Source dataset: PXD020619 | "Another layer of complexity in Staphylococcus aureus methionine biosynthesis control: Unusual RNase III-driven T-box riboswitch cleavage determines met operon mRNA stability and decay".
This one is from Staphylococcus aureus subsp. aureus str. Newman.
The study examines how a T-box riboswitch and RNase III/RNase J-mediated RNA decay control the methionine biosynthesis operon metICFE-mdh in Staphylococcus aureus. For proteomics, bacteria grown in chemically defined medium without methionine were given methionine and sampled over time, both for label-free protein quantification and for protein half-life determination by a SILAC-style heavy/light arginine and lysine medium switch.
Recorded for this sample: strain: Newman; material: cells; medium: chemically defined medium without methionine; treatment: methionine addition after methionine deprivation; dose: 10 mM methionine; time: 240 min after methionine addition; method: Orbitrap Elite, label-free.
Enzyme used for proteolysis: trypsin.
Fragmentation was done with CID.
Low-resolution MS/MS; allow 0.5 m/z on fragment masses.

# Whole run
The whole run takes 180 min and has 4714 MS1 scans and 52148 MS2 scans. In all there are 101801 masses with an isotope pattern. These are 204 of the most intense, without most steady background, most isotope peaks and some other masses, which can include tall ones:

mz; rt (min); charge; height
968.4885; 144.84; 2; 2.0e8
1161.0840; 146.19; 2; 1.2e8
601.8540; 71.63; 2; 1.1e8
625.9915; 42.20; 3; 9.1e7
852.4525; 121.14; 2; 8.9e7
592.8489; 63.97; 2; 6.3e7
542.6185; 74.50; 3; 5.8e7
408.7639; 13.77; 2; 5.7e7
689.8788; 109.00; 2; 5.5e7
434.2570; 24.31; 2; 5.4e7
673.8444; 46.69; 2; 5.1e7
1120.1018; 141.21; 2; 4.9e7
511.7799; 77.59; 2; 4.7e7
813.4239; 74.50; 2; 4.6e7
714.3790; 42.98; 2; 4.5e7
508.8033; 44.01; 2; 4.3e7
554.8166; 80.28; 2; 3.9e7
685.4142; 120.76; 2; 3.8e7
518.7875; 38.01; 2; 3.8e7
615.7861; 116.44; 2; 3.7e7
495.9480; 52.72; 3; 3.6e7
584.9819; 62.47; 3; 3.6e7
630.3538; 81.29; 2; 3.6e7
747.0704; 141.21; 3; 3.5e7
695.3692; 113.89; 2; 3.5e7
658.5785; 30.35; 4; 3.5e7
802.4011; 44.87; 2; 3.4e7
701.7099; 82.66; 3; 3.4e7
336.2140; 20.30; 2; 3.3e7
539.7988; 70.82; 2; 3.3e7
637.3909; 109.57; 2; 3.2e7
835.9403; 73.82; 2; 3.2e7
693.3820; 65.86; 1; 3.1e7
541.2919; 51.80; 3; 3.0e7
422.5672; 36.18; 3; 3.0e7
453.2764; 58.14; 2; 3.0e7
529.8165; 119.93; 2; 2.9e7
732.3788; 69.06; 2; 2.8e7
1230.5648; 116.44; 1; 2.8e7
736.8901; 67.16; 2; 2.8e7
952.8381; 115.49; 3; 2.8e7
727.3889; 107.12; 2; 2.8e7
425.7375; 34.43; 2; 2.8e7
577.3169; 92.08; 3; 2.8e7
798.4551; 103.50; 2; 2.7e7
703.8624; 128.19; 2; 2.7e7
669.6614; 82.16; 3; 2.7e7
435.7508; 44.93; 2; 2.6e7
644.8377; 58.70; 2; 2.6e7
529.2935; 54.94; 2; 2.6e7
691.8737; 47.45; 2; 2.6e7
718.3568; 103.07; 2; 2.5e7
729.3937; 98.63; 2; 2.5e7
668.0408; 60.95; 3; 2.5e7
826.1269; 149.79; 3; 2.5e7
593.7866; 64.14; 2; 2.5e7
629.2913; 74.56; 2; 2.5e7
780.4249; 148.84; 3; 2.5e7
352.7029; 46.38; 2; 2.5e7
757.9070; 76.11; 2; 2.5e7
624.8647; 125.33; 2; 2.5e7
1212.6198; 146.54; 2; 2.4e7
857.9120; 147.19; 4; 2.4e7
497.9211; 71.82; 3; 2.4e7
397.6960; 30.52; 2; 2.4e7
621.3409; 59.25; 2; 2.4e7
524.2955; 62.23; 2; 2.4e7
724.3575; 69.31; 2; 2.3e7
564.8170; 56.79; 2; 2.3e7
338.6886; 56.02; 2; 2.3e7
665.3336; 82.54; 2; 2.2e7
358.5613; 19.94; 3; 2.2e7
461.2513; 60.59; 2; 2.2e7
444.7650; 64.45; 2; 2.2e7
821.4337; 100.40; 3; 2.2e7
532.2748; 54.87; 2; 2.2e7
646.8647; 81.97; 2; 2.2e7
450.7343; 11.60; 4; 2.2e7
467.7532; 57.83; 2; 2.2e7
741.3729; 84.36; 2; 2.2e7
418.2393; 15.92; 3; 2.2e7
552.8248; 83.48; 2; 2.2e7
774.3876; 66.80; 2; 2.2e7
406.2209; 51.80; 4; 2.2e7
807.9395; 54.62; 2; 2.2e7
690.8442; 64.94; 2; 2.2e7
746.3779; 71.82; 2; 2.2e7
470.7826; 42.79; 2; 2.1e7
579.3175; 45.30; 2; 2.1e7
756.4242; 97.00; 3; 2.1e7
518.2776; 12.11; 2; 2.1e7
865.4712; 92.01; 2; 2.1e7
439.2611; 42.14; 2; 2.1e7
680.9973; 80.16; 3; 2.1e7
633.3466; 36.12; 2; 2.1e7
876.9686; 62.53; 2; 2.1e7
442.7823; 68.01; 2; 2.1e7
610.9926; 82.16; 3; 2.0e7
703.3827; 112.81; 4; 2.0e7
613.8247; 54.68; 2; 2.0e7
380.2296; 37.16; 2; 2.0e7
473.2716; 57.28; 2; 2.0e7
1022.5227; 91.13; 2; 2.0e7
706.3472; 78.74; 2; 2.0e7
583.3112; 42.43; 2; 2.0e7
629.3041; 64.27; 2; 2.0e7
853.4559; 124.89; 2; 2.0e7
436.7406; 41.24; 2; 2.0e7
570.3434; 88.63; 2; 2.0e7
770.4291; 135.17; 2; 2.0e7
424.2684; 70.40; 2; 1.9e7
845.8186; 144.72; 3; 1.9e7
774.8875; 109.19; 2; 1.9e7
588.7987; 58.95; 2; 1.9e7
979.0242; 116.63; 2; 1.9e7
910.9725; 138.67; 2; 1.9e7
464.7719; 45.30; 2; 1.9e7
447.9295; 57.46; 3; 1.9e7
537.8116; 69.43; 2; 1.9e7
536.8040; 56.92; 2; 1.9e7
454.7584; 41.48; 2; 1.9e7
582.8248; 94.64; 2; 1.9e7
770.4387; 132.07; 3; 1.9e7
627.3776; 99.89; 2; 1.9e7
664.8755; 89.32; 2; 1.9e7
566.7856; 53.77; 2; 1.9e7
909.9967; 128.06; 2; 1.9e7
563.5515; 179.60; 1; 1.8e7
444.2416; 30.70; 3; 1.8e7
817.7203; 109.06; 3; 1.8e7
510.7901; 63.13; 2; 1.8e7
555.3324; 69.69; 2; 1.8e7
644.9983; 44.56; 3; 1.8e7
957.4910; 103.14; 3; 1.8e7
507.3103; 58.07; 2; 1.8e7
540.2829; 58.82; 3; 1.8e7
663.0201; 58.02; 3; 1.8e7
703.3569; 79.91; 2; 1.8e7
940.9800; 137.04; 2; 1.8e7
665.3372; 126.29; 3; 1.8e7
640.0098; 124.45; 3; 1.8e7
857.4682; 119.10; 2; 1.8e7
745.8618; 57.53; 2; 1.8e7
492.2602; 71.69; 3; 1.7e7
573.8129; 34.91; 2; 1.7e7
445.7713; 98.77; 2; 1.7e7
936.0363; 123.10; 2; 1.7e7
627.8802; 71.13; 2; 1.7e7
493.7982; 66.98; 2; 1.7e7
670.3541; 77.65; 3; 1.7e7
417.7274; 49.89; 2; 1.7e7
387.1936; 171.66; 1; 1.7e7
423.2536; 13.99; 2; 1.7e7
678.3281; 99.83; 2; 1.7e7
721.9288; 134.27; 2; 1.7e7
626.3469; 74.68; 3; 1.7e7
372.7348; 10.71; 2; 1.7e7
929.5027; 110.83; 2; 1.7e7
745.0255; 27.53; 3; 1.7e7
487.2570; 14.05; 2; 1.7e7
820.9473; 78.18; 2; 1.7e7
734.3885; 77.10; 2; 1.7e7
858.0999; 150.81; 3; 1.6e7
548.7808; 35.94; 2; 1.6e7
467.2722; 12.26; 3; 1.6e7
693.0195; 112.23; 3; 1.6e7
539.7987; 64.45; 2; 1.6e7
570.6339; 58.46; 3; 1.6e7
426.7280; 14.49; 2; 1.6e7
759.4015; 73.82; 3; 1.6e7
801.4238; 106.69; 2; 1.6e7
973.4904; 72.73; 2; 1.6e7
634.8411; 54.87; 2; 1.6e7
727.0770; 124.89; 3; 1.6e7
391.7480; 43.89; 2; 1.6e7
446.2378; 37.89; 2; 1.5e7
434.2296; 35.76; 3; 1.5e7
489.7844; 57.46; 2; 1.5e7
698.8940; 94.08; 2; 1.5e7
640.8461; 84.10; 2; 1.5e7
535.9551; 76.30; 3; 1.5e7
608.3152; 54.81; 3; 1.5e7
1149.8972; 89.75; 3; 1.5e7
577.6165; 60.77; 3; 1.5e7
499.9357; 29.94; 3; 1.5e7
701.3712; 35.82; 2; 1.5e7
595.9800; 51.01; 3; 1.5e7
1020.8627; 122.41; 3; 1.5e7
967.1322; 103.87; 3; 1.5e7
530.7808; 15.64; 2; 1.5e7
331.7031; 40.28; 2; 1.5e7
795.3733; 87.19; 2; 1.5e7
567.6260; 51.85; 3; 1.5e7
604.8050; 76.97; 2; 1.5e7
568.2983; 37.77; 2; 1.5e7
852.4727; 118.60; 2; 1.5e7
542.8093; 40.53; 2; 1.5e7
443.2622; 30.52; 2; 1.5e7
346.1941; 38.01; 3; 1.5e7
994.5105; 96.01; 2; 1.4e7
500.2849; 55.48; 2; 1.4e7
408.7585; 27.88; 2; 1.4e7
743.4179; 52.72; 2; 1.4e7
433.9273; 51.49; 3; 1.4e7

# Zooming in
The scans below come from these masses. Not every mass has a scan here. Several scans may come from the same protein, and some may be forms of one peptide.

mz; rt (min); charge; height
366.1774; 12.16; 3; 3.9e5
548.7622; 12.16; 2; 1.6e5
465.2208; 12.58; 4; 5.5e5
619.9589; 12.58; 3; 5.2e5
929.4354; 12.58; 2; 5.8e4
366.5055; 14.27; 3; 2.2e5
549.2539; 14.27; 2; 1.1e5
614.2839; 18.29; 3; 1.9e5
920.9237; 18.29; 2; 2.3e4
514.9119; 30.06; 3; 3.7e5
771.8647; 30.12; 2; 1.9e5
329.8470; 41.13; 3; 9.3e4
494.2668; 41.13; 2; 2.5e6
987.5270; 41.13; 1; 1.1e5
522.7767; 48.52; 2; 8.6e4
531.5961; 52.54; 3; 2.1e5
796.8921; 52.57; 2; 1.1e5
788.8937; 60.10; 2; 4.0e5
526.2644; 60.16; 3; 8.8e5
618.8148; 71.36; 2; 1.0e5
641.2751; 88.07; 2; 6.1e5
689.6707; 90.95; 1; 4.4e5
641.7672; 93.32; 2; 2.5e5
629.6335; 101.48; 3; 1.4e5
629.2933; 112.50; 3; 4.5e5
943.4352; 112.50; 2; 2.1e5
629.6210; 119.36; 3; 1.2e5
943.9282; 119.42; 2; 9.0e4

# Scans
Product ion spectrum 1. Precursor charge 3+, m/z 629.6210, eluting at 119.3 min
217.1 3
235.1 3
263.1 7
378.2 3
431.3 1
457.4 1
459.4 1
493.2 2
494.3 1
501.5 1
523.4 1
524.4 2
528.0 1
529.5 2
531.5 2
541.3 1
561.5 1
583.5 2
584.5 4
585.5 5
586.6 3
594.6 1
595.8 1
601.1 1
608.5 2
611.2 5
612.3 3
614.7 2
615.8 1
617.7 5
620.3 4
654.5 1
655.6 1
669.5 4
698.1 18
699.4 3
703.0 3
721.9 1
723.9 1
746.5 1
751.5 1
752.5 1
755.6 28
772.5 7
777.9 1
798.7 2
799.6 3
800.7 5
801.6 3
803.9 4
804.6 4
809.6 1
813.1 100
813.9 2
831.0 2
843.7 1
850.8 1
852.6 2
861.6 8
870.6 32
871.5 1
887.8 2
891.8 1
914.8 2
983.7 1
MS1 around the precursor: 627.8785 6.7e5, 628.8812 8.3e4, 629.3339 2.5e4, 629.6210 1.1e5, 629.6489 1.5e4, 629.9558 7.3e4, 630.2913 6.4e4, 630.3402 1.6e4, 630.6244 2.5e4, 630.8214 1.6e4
What each peak is: 669.5 y10^2+, 698.1 y11^2+, 755.6 y12^2+, 813.1 y13^2+, 870.6 y14^2+, 263.1 b2, 378.2 b3, 803.9 y13-H2O^2+, 861.6 y14-H2O^2+, 235.1 a2
Possible identities: {"FDDN(deam)GFEFYKESLFK": "firm"}

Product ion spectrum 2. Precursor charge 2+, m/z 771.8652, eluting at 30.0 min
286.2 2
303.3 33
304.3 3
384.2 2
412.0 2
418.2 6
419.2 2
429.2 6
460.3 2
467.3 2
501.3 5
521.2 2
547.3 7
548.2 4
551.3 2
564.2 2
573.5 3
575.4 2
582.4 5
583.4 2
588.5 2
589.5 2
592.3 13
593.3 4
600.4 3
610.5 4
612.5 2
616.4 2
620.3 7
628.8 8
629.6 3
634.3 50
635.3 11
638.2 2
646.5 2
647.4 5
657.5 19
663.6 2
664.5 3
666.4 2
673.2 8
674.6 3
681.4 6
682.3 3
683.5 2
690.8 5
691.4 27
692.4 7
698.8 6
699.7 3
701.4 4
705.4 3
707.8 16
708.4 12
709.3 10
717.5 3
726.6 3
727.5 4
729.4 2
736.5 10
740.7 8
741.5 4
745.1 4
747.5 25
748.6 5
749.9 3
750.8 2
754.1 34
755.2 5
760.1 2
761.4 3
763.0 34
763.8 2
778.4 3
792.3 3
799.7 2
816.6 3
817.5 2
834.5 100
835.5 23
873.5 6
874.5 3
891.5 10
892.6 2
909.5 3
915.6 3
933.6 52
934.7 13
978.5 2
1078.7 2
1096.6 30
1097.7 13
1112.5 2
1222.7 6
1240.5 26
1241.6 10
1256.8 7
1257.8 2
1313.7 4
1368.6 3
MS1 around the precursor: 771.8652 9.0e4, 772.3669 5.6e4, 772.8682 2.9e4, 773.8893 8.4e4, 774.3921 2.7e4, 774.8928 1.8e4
What each peak is: 303.3 y2, 418.2 y3, 547.3 y4, 634.3 y5, 747.5 y6, 834.5 y7, 933.6 y8, 467.3 y8^2+, 1096.6 y9, 1256.8 y10, 628.8 y10^2+, 1313.7 y11, 657.5 y11^2+, 707.8 y12^2+, 736.5 y13^2+, 909.5 b9, 1240.5 b12, 1368.6 b13, 429.2 b5-H2O, 592.3 b6-H2O, 691.4 b7-H2O, 778.4 b8-H2O, 891.5 b9-H2O, 978.5 b10-H2O, 763.0 precursor-H2O^2+, 593.3 b6-H2O isotope, 635.3 y5 isotope, 692.4 b7-H2O isotope, 748.6 y6 isotope, 835.5 y7 isotope, 892.6 b9-H2O isotope, 934.7 y8 isotope, 1097.7 y9 isotope, 1241.6 b12 isotope, 1257.8 y10 isotope
Possible identities: {"AGTGC(cam)YVSISEDKR": "firm"}

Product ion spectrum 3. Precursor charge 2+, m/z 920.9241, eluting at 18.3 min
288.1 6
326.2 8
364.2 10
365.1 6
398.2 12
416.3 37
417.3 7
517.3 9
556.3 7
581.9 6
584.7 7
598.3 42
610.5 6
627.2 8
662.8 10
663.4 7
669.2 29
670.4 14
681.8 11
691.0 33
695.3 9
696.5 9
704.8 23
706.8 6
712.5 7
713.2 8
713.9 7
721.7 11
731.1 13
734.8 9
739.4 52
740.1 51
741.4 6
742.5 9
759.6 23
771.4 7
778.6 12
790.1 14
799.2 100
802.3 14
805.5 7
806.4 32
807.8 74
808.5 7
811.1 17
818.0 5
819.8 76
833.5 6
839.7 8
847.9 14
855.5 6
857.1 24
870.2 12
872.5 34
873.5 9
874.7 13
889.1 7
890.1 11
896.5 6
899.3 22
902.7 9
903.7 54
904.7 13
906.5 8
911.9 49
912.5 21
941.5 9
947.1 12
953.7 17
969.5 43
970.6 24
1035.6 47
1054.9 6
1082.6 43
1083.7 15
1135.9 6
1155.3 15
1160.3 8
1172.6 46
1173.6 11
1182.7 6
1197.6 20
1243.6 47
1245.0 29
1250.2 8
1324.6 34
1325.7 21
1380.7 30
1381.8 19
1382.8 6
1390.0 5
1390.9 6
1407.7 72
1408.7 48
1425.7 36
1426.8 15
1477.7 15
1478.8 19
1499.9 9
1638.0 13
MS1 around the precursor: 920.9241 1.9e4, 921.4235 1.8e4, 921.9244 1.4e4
What each peak is: 416.3 y4, 517.3 y5, 759.6 y7, 872.5 y8, 1035.6 y9, 1172.6 y10, 1243.6 y11, 1380.7 y12, 691.0 y12^2+, 1477.7 y13, 739.4 y13^2+, 807.8 y14^2+, 364.2 b3, 598.3 b5, 669.2 b6, 806.4 b7, 969.5 b8, 1082.6 b9, 1324.6 b11, 1425.7 b12, 398.2 y4-H2O, 741.4 y7-H2O, 742.5 y7-NH3, 855.5 y8-NH3, 1407.7 b12-H2O, 941.5 a8, 911.9 precursor-H2O^2+, 417.3 y4 isotope, 670.4 b6 isotope, 873.5 y8 isotope, 970.6 b8 isotope, 1083.7 b9 isotope, 1173.6 y10 isotope, 1325.7 b11 isotope, 1381.8 y12 isotope, 1408.7 b12-H2O isotope, 1426.8 b12 isotope
Possible identities: {"(pyro)-QDHPHAHYINQTPDGK": "firm"}

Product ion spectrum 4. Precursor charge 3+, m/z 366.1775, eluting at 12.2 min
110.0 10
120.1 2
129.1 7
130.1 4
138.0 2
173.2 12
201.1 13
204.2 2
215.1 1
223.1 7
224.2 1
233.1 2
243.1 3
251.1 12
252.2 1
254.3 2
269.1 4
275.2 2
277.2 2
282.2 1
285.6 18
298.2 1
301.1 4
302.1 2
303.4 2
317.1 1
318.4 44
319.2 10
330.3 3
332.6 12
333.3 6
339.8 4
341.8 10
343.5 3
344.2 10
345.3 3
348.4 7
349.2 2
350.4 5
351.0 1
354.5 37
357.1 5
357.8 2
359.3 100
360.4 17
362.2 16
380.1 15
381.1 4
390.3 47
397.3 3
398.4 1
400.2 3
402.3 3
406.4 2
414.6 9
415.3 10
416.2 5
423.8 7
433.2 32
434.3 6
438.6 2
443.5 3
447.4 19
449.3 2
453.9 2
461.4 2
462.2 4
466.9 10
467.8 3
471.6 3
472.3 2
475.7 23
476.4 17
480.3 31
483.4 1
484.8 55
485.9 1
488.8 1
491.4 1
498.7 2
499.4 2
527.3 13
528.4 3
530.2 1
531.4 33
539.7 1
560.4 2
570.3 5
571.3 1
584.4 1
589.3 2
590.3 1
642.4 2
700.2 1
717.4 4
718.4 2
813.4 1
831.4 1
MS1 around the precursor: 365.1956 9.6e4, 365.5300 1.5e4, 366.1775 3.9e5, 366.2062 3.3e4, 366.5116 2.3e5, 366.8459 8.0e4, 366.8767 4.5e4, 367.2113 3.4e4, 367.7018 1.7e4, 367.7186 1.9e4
What each peak is: 318.4 y3, 433.2 y4, 570.3 y5, 285.6 y5^2+, 717.4 y6, 359.3 y6^2+, 423.8 y7^2+, 480.3 y8^2+, 251.1 b2, 380.1 b3, 527.3 b4, 332.6 b5^2+, 390.3 b6^2+, 447.4 b7^2+, 475.7 b8^2+, 129.1 y1-H2O, 301.1 y3-NH3, 414.6 y7-H2O^2+, 362.2 b3-H2O, 466.9 b8-H2O^2+, 223.1 a2, 110.0 imm. H, 120.1 imm. F, 381.1 b3 isotope, 434.3 y4 isotope, 528.4 b4 isotope, 571.3 y5 isotope, 718.4 y6 isotope
Possible identities: {"HIEFHDNGK": "firm"}

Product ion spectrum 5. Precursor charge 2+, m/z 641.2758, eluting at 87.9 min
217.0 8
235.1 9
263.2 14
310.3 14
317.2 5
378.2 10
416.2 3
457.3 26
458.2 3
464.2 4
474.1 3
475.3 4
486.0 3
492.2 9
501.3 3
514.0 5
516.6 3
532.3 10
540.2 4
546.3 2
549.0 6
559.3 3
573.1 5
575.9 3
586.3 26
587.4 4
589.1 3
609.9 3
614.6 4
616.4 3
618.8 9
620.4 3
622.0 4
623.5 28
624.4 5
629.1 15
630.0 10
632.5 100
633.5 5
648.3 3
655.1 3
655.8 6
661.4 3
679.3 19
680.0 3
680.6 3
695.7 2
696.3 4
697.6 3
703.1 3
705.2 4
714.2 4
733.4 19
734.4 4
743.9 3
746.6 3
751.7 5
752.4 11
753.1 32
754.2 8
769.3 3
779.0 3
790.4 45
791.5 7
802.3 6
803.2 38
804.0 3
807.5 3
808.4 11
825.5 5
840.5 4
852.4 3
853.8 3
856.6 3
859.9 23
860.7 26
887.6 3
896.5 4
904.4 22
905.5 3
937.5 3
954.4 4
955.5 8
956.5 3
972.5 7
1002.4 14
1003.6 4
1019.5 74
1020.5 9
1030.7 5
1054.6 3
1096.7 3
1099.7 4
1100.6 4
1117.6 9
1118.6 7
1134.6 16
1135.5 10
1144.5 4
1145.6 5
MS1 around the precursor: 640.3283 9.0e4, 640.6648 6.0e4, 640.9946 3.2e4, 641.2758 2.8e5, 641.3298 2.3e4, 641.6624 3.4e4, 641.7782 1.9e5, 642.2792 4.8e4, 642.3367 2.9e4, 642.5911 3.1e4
What each peak is: 310.3 y2, 457.3 y3, 586.3 y4, 733.4 y5, 790.4 y6, 904.4 y7, 1019.5 y8, 1134.6 y9, 263.2 b2, 378.2 b3, 492.2 b4, 696.3 b6, 825.5 b7, 972.5 b8, 1002.4 y8-NH3, 474.1 b4-H2O, 475.3 b4-NH3, 532.3 b5-NH3, 679.3 b6-NH3, 808.4 b7-NH3, 954.4 b8-H2O, 955.5 b8-NH3, 235.1 a2, 464.2 a4, 1117.6 y9-NH3 or b9-H2O, 632.5 precursor-H2O^2+, 458.2 y3 isotope, 587.4 y4 isotope, 734.4 y5 isotope, 791.5 y6 isotope, 905.5 y7 isotope, 956.5 b8-NH3 isotope, 1003.6 y8-NH3 isotope, 1020.5 y8 isotope
Possible identities: {"FDDNGFEFYK": "firm"}

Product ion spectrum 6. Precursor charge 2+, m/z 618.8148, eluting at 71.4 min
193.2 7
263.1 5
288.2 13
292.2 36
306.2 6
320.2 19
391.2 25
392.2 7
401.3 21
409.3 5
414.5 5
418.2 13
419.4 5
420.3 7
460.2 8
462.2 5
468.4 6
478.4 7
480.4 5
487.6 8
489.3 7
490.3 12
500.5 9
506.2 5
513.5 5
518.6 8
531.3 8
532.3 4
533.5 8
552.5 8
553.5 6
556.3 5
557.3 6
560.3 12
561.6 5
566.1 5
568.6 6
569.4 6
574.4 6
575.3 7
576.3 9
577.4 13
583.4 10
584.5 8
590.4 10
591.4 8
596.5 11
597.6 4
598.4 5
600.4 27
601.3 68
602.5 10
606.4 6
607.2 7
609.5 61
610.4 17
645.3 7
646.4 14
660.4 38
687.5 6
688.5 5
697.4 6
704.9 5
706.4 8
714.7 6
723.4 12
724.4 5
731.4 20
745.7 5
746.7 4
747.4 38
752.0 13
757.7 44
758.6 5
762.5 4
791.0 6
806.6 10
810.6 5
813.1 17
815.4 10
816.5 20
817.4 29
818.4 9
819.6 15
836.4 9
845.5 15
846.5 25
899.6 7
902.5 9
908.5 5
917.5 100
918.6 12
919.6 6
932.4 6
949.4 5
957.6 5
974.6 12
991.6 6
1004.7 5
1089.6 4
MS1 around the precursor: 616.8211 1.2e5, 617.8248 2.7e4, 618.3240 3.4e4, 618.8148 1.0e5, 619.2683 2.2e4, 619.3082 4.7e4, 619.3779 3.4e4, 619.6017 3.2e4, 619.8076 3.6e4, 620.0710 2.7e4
What each peak is: 418.2 y4, 531.3 y5, 646.4 y6, 747.4 y7, 846.5 y8, 917.5 y9, 320.2 b2, 391.2 b3, 490.3 b4, 706.4 b6, 819.6 b7, 193.2 a1, 292.2 a2, 462.2 a4, 609.5 precursor-H2O^2+, 392.2 b3 isotope, 918.6 y9 isotope
Possible identities: {"(cam)-YVAVTDLGADR": "fair"}

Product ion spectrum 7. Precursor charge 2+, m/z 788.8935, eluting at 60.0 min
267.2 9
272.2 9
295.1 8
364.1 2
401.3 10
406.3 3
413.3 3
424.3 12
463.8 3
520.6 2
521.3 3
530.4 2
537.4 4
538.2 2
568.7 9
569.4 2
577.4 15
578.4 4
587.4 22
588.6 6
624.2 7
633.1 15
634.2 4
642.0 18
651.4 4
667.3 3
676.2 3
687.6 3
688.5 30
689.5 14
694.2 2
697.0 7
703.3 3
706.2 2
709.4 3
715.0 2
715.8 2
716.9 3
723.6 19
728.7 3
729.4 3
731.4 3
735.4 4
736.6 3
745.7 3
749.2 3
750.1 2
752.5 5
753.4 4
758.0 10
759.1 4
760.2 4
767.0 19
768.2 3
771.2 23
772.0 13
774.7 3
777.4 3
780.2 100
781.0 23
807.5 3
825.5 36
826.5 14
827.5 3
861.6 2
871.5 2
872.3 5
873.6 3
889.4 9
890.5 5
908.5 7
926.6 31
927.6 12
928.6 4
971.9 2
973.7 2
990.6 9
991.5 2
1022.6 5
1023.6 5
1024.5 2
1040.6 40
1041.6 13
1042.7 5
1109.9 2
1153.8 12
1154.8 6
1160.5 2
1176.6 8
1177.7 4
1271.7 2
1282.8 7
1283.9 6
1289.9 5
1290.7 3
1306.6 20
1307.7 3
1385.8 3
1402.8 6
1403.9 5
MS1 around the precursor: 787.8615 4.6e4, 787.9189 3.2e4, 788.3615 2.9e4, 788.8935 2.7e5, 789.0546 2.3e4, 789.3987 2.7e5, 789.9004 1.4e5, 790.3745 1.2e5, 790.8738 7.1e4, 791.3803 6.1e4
What each peak is: 401.3 y3, 530.4 y4, 587.4 y5, 688.5 y6, 825.5 y7, 413.3 y7^2+, 926.6 y8, 1040.6 y9, 1153.8 y10, 577.4 y10^2+, 1282.8 y11, 642.0 y11^2+, 723.6 y12^2+, 295.1 b2, 424.3 b3, 537.4 b4, 651.4 b5, 752.5 b6, 889.4 b7, 990.6 b8, 1176.6 b10, 1402.8 b12, 569.4 y5-H2O, 807.5 y7-H2O, 908.5 y8-H2O, 1022.6 y9-H2O, 633.1 y11-H2O^2+, 406.3 b3-H2O, 735.4 b6-NH3, 871.5 b7-H2O, 872.3 b7-NH3, 1271.7 b11-H2O, 267.2 a2, 780.2 precursor-H2O^2+, 588.6 y5 isotope, 689.5 y6 isotope, 826.5 y7 isotope, 890.5 b7 isotope, 927.6 y8 isotope, 991.5 b8 isotope, 1041.6 y9 isotope, 1154.8 y10 isotope, 1177.7 b10 isotope, 1283.9 y11 isotope, 1403.9 b12 isotope
Possible identities: {"MYELNTHTGEIIR": "firm"}

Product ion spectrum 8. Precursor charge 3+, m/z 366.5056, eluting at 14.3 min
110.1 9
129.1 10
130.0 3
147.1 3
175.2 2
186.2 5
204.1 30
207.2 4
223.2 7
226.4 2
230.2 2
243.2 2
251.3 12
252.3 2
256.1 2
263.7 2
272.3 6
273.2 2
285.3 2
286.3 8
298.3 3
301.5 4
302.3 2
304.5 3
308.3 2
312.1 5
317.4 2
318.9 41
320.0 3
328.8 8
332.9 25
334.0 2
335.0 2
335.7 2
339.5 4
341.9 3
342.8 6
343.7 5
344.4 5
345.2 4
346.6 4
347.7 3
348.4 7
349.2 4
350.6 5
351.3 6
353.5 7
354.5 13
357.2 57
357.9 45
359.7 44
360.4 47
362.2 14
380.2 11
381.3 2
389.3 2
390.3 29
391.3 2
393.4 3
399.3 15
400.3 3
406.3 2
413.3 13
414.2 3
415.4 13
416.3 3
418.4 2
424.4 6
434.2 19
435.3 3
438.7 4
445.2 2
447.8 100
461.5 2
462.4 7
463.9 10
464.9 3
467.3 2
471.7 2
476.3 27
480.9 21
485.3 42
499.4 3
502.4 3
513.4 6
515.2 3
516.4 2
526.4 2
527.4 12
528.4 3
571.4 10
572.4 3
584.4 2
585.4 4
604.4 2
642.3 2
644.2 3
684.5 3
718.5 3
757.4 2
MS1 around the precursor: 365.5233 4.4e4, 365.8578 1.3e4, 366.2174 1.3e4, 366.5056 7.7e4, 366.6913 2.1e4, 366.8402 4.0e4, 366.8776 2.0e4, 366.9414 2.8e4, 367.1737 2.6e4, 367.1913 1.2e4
Compared with scan 4, this peptide measures about 0.98 Da heavier. Shared peaks include scan 4's b2, b3, b4, b5^2+, b6^2+, b7^2+, y3 and y6^2+.
What each peak is: 147.1 y1, 204.1 y2, 318.9 y3, 434.2 y4, 571.4 y5, 286.3 y5^2+, 718.5 y6, 359.7 y6^2+, 480.9 y8^2+, 251.3 b2, 380.2 b3, 527.4 b4, 332.9 b5^2+, 390.3 b6^2+, 447.8 b7^2+, 476.3 b8^2+, 129.1 y1-H2O, 415.4 y7-H2O^2+, 362.2 b3-H2O, 223.2 a2, 110.1 imm. H, 381.3 b3 isotope, 435.3 y4 isotope, 528.4 b4 isotope, 572.4 y5 isotope
Possible identities: {"HIEFHDN(deam)GK": "firm"}

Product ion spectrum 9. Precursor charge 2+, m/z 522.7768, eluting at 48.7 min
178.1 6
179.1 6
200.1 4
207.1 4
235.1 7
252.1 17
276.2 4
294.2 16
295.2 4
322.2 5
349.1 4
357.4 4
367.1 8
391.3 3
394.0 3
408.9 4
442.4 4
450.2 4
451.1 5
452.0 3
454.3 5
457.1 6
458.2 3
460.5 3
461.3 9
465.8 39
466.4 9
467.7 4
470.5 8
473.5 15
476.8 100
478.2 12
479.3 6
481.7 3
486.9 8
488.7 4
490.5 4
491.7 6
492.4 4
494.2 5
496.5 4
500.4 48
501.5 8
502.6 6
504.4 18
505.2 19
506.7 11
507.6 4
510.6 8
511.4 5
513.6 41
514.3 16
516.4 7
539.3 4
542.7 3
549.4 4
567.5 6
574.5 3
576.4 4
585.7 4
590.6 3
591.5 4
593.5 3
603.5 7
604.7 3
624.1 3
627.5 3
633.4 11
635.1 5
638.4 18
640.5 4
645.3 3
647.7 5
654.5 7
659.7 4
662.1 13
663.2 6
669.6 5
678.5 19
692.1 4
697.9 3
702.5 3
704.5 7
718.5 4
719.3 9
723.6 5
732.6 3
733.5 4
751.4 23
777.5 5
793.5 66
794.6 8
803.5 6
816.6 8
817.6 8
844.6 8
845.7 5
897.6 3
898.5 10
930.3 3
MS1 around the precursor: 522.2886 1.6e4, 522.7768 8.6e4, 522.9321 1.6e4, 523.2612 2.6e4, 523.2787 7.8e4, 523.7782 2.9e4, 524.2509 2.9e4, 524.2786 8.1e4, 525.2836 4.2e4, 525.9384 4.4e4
What each peak is: 294.2 y2, 478.2 y4, 678.5 y6, 793.5 y7, 465.8 y8^2+, 252.1 b2, 367.1 b3, 454.3 b4, 638.4 b6, 751.4 b7, 898.5 b8, 461.3 y4-NH3, 349.1 b3-H2O, 513.6 precursor-H2O^2+, 794.6 y7 isotope
Possible identities: {"(cam)-GHDSIAIFK": "tentative", "GH(cam)DSIAIFK": "tentative"}
Localization is not certain.

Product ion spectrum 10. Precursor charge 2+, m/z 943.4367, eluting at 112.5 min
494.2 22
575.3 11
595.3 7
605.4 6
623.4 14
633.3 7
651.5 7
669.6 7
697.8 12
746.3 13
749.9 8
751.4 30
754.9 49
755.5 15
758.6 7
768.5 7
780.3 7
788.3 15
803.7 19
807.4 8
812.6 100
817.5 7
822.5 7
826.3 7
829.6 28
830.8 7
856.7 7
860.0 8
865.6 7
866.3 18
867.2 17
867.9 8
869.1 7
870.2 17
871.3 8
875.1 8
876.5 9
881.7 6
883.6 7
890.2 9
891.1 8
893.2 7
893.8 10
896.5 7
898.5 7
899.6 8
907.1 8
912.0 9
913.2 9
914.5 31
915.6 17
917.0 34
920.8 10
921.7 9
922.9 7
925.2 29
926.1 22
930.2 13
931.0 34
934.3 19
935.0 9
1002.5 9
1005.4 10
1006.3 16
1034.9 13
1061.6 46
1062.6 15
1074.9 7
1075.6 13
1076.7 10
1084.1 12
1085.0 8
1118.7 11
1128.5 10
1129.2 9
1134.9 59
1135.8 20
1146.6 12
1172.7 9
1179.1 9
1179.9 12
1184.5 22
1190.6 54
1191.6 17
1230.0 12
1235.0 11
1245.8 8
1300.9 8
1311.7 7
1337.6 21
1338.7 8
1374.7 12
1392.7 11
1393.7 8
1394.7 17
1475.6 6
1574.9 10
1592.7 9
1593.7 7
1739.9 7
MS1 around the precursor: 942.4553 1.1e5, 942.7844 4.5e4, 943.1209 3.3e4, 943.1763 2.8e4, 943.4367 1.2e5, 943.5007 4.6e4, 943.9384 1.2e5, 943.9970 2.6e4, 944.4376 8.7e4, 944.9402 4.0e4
Relative to scan 5, this peptide measures about 604.32 Da heavier. Moved by the same mass: scan 5's y2 to 914.5 (y7 here), y3 to 1061.6 (y8 here), y4 to 1190.6 (y9 here), y5 to 1337.6 (y10 here), y6 to 1394.7 (y11 here).
What each peak is: 494.2 y4, 623.4 y5, 751.4 y6, 914.5 y7, 1061.6 y8, 1190.6 y9, 1337.6 y10, 669.6 y10^2+, 1394.7 y11, 697.8 y11^2+, 754.9 y12^2+, 812.6 y13^2+, 1392.7 b11, 1592.7 b13, 605.4 y5-H2O, 896.5 y7-H2O, 807.4 b7-H2O, 934.3 precursor-H2O^2+, 915.6 y7 isotope, 1062.6 y8 isotope, 1191.6 y9 isotope, 1338.7 y10 isotope, 1393.7 b11 isotope, 1593.7 b13 isotope
Possible identities: {"FDDNGFEFYKESLFK": "firm"}

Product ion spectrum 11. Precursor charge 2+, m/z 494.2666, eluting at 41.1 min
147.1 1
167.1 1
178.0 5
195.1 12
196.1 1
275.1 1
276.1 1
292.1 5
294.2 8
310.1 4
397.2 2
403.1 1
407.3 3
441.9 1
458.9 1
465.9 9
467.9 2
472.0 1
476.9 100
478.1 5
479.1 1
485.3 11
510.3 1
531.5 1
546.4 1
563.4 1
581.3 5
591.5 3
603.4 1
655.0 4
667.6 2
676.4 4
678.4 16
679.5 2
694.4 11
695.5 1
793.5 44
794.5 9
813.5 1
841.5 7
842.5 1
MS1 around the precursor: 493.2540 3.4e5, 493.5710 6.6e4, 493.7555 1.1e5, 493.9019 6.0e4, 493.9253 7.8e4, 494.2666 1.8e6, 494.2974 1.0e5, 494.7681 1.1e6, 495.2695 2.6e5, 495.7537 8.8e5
What each peak is: 147.1 y1, 294.2 y2, 407.3 y3, 591.5 y5, 678.4 y6, 793.5 y7, 465.9 y8^2+, 195.1 b2, 310.1 b3, 397.2 b4, 581.3 b6, 694.4 b7, 841.5 b8, 292.1 b3-H2O, 676.4 b7-H2O, 485.3 precursor-H2O^2+, 679.5 y6 isotope, 695.5 b7 isotope, 794.5 y7 isotope, 842.5 b8 isotope
Possible identities: {"GHDSIAIFK": "firm"}

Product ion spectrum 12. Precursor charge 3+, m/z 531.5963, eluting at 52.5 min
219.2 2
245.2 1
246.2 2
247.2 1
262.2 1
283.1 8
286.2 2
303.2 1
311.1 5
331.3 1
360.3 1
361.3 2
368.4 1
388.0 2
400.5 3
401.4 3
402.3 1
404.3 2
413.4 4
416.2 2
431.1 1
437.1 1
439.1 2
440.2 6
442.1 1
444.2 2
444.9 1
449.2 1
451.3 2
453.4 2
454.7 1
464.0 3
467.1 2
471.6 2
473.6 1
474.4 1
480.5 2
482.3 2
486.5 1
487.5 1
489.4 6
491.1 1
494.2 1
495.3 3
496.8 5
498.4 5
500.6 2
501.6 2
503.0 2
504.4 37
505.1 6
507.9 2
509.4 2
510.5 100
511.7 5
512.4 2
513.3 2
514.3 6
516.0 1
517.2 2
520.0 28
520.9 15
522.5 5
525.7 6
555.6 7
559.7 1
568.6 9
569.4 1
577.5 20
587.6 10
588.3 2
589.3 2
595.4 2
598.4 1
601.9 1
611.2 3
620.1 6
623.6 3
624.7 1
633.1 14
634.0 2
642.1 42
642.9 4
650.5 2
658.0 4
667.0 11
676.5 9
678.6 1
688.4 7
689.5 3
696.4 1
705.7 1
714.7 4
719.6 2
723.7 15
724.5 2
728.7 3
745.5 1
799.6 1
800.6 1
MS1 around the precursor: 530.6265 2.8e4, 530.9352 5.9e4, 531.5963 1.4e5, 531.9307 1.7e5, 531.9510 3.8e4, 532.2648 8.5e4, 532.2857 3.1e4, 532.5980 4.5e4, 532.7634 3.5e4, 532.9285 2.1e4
Compared with scan 7, the neutral mass is about 15.99 Da heavier. Recurring here: that scan's y6, y7^2+, y10^2+, y11^2+ and y12^2+. Moved by the same mass: scan 7's b2 to 311.1, b3 to 440.2.
What each peak is: 688.4 y6, 413.4 y7^2+, 464.0 y8^2+, 577.5 y10^2+, 642.1 y11^2+, 723.7 y12^2+, 311.1 b2, 440.2 b3, 513.3 y4-NH3, 568.6 y10-H2O^2+, 633.1 y11-H2O^2+, 283.1 a2, 689.5 y6 isotope
Possible identities: {"M(ox)YELNTHTGEIIR": "firm"}

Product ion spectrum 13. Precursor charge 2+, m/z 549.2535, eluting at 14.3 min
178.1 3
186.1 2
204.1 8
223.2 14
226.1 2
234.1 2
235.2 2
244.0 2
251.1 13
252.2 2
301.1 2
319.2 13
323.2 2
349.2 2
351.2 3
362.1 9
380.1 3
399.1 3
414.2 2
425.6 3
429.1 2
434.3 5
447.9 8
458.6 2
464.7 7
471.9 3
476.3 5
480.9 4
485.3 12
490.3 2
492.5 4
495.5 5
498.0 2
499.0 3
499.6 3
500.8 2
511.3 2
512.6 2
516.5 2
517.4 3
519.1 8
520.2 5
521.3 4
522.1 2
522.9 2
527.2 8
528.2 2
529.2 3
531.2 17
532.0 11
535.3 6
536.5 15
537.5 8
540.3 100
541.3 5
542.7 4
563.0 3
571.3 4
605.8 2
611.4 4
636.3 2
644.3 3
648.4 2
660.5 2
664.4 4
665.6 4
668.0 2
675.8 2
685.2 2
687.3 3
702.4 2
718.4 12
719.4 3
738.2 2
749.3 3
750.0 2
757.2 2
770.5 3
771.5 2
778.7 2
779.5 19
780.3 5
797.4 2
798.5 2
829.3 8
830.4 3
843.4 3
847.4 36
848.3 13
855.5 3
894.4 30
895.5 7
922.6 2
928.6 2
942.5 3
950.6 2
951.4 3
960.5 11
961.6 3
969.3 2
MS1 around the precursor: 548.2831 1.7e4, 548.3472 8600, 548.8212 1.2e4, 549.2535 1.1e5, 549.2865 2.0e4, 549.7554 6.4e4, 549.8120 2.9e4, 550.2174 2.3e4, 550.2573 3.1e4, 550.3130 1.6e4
Same neutral mass as scan 8, at another charge and at about the same time. The peaks in common include scan 8's b2, b3, b4, y2, y3, y4, y5 and y6.
What each peak is: 204.1 y2, 319.2 y3, 434.3 y4, 571.3 y5, 718.4 y6, 847.4 y7, 960.5 y8, 251.1 b2, 380.1 b3, 527.2 b4, 664.4 b5, 779.5 b6, 894.4 b7, 951.4 b8, 829.3 y7-H2O, 942.5 y8-H2O, 362.1 b3-H2O, 223.2 a2, 540.3 precursor-H2O^2+, 528.2 b4 isotope, 719.4 y6 isotope, 780.3 b6 isotope, 848.3 y7 isotope, 895.5 b7 isotope, 961.6 y8 isotope
Possible identities: {"HIEFHDN(deam)GK": "firm"}

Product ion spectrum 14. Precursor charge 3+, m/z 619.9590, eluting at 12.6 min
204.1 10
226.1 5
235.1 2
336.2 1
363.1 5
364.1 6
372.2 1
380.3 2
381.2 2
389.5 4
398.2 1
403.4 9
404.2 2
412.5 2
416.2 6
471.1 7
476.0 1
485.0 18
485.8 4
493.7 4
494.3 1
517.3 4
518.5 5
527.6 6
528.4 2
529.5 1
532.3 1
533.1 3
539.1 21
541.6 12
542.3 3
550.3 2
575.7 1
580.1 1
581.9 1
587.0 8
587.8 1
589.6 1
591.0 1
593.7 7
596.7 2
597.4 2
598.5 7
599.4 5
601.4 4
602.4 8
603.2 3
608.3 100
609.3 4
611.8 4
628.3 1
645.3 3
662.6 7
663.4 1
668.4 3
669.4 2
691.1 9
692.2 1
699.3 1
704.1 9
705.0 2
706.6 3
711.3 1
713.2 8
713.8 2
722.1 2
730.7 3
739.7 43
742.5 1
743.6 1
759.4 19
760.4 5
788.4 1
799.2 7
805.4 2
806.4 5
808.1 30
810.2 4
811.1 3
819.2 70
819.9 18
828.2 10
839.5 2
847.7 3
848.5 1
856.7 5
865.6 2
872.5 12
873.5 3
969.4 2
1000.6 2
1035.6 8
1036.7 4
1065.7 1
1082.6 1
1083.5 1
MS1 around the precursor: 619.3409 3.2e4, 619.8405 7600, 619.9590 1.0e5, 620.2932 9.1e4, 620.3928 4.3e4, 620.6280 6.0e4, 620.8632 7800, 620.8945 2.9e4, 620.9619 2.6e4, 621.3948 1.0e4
Relative to scan 3, this peptide measures about 17.02 Da heavier. Recurring here: scan 3's y4, y5, y7, y8, y9, y12^2+, y13^2+ and y14^2+.
What each peak is: 204.1 y2, 416.2 y4, 517.3 y5, 645.3 y6, 759.4 y7, 872.5 y8, 1035.6 y9, 518.5 y9^2+, 587.0 y10^2+, 691.1 y12^2+, 739.7 y13^2+, 808.1 y14^2+, 539.1 y14^3+, 722.1 b12^2+, 828.2 b14^2+, 226.1 b2-H2O, 363.1 b3-H2O, 364.1 b3-NH3, 668.4 b6-H2O, 806.4 b7-NH3, 403.4 b7-H2O^2+, 485.0 b8-H2O^2+, 541.6 b9-H2O^2+, 819.2 b14-H2O^2+, 669.4 b6-H2O isotope, 760.4 y7 isotope, 873.5 y8 isotope, 1036.7 y9 isotope
Possible identities: {"QDHPHAHYINQTPDGK": "firm"}

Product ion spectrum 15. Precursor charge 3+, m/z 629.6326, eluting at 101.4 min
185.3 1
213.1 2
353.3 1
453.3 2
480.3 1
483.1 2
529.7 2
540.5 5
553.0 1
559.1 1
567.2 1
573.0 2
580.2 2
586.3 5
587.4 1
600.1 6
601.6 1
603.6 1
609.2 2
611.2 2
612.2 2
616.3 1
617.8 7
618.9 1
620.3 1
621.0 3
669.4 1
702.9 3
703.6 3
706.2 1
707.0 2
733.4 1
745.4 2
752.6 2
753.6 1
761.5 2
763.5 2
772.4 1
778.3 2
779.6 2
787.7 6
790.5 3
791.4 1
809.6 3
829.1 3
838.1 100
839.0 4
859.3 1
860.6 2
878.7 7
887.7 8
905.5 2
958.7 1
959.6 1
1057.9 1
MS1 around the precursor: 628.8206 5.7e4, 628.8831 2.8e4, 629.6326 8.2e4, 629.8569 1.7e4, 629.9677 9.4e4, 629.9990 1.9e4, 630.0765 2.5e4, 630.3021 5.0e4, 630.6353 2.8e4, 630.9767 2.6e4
What each peak is: 586.3 y4, 790.5 y6, 905.5 y7, 787.7 y12^2+, 838.1 y13^2+, 887.7 y14^2+, 213.1 b2, 752.6 b6, 829.1 y13-H2O^2+, 878.7 y14-H2O^2+, 540.5 b9-H2O^2+, 587.4 y4 isotope, 753.6 b6 isotope, 791.4 y6 isotope
Possible identities: {"IVTYKFDDN(deam)GFEFYK": "good"}

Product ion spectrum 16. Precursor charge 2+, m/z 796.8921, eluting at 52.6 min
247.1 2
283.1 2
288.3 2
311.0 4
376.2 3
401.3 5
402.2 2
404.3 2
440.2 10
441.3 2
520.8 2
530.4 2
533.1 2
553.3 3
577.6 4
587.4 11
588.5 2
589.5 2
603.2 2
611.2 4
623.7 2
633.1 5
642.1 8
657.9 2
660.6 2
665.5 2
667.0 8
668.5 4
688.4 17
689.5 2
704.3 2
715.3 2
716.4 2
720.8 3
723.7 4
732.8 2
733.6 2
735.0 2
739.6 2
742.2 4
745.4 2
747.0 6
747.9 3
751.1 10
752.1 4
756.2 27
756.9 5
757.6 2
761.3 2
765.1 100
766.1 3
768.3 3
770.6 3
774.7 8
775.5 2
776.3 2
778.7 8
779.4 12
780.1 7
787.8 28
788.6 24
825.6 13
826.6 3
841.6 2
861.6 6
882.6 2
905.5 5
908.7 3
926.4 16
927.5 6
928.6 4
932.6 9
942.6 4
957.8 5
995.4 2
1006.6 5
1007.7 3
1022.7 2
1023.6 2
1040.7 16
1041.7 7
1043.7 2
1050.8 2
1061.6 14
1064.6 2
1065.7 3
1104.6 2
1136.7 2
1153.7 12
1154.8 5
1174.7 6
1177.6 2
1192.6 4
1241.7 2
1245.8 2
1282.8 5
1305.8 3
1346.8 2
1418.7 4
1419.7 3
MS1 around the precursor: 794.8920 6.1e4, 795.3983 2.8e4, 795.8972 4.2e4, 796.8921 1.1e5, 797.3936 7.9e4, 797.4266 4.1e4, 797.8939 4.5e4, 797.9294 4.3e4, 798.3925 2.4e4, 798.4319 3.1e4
The same neutral mass as scan 12, in a different charge state and at about the same time. Shared peaks include scan 12's b2, b3, y6 and y11^2+.
What each peak is: 401.3 y3, 587.4 y5, 688.4 y6, 825.6 y7, 926.4 y8, 1040.7 y9, 1153.7 y10, 1282.8 y11, 642.1 y11^2+, 311.0 b2, 440.2 b3, 553.3 b4, 768.3 b6, 905.5 b7, 1006.6 b8, 1192.6 b10, 1305.8 b11, 1418.7 b12, 908.7 y8-H2O, 283.1 a2, 787.8 precursor-H2O^2+, 402.2 y3 isotope, 441.3 b3 isotope, 588.5 y5 isotope, 689.5 y6 isotope, 826.6 y7 isotope, 927.5 y8 isotope, 1007.7 b8 isotope, 1041.7 y9 isotope, 1154.8 y10 isotope, 1419.7 b12 isotope
Possible identities: {"M(ox)YELNTHTGEIIR": "firm"}

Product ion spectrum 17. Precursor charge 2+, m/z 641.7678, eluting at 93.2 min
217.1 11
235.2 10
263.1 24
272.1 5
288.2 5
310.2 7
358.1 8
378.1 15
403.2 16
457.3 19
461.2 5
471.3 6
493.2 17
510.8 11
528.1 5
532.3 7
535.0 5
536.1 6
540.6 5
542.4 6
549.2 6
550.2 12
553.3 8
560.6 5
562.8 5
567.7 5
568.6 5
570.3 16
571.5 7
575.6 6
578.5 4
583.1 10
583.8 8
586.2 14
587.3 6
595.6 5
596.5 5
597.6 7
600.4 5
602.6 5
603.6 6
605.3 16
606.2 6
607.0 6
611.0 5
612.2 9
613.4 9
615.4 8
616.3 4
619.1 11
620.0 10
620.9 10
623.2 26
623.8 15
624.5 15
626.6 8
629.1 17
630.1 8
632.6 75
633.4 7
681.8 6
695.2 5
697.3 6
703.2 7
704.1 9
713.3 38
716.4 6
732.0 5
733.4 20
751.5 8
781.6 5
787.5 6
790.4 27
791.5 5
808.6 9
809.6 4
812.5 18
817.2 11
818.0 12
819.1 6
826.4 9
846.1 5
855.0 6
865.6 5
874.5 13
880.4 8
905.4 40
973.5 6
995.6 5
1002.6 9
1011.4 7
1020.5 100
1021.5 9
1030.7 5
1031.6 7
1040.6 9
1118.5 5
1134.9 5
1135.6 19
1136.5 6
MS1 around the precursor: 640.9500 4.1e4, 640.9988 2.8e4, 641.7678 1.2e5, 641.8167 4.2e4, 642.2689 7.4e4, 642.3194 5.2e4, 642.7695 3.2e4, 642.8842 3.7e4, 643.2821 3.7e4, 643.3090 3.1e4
Relative to scan 5, this peptide measures about 0.98 Da heavier. Shared peaks include scan 5's b2, b3, y2, y3, y4, y5 and y6.
What each peak is: 310.2 y2, 457.3 y3, 586.2 y4, 733.4 y5, 790.4 y6, 905.4 y7, 1020.5 y8, 510.8 y8^2+, 1135.6 y9, 263.1 b2, 378.1 b3, 493.2 b4, 550.2 b5, 697.3 b6, 826.4 b7, 973.5 b8, 716.4 y5-NH3, 532.3 b5-H2O, 235.2 a2, 632.6 precursor-H2O^2+, 587.3 y4 isotope, 791.5 y6 isotope, 1021.5 y8 isotope
Possible identities: {"FDDN(deam)GFEFYK": "firm"}

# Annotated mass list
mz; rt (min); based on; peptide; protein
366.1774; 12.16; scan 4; HIEFHDNGK; SAV1921
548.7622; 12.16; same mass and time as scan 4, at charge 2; HIEFHDNGK; SAV1921
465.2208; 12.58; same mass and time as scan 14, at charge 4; QDHPHAHYINQTPDGK; SAV1921
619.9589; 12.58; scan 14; QDHPHAHYINQTPDGK; SAV1921
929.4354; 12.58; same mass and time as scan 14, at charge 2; QDHPHAHYINQTPDGK; SAV1921
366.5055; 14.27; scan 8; HIEFHDN(deam)GK; SAV1921
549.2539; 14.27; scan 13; HIEFHDN(deam)GK; SAV1921
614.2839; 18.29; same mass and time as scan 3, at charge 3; (pyro)-QDHPHAHYINQTPDGK; SAV1921
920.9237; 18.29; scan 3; (pyro)-QDHPHAHYINQTPDGK; SAV1921
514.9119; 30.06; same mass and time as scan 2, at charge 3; AGTGC(cam)YVSISEDKR; SAV1921
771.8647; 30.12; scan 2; AGTGC(cam)YVSISEDKR; SAV1921
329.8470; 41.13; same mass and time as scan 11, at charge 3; GHDSIAIFK; SAV1921
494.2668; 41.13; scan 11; GHDSIAIFK; SAV1921
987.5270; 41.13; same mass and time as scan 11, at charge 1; GHDSIAIFK; SAV1921
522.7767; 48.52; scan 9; (cam)-GHDSIAIFK (site uncertain); SAV1921
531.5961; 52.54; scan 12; M(ox)YELNTHTGEIIR; SAV1921
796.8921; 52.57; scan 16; M(ox)YELNTHTGEIIR; SAV1921
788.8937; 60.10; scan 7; MYELNTHTGEIIR; SAV1921
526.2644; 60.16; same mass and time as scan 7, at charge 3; MYELNTHTGEIIR; SAV1921
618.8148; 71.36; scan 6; (cam)-YVAVTDLGADR (uncertain); SAV1921, if the peptide is right
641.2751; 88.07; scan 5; FDDNGFEFYK; SAV1921
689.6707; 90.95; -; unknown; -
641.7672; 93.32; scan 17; FDDN(deam)GFEFYK; SAV1921
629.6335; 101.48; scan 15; IVTYKFDDN(deam)GFEFYK; SAV1921
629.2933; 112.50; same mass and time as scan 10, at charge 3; FDDNGFEFYKESLFK; SAV1921
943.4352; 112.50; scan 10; FDDNGFEFYKESLFK; SAV1921
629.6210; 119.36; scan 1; FDDN(deam)GFEFYKESLFK; SAV1921
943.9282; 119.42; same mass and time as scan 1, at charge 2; FDDN(deam)GFEFYKESLFK; SAV1921

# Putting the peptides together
- Scans 1, 2, 3, 4, 5, 7, 8, 9, 10, 11, 12, 13, 14, 15, 16 and 17: 8 peptides of Uncharacterized protein SAV1921 (SAV1921, Q99SW6). These scans cover residues 85-98, 112-124, 141-156, 168-187, 194-202 and 261-269 of its 342 residues. Scan 6 may belong here too.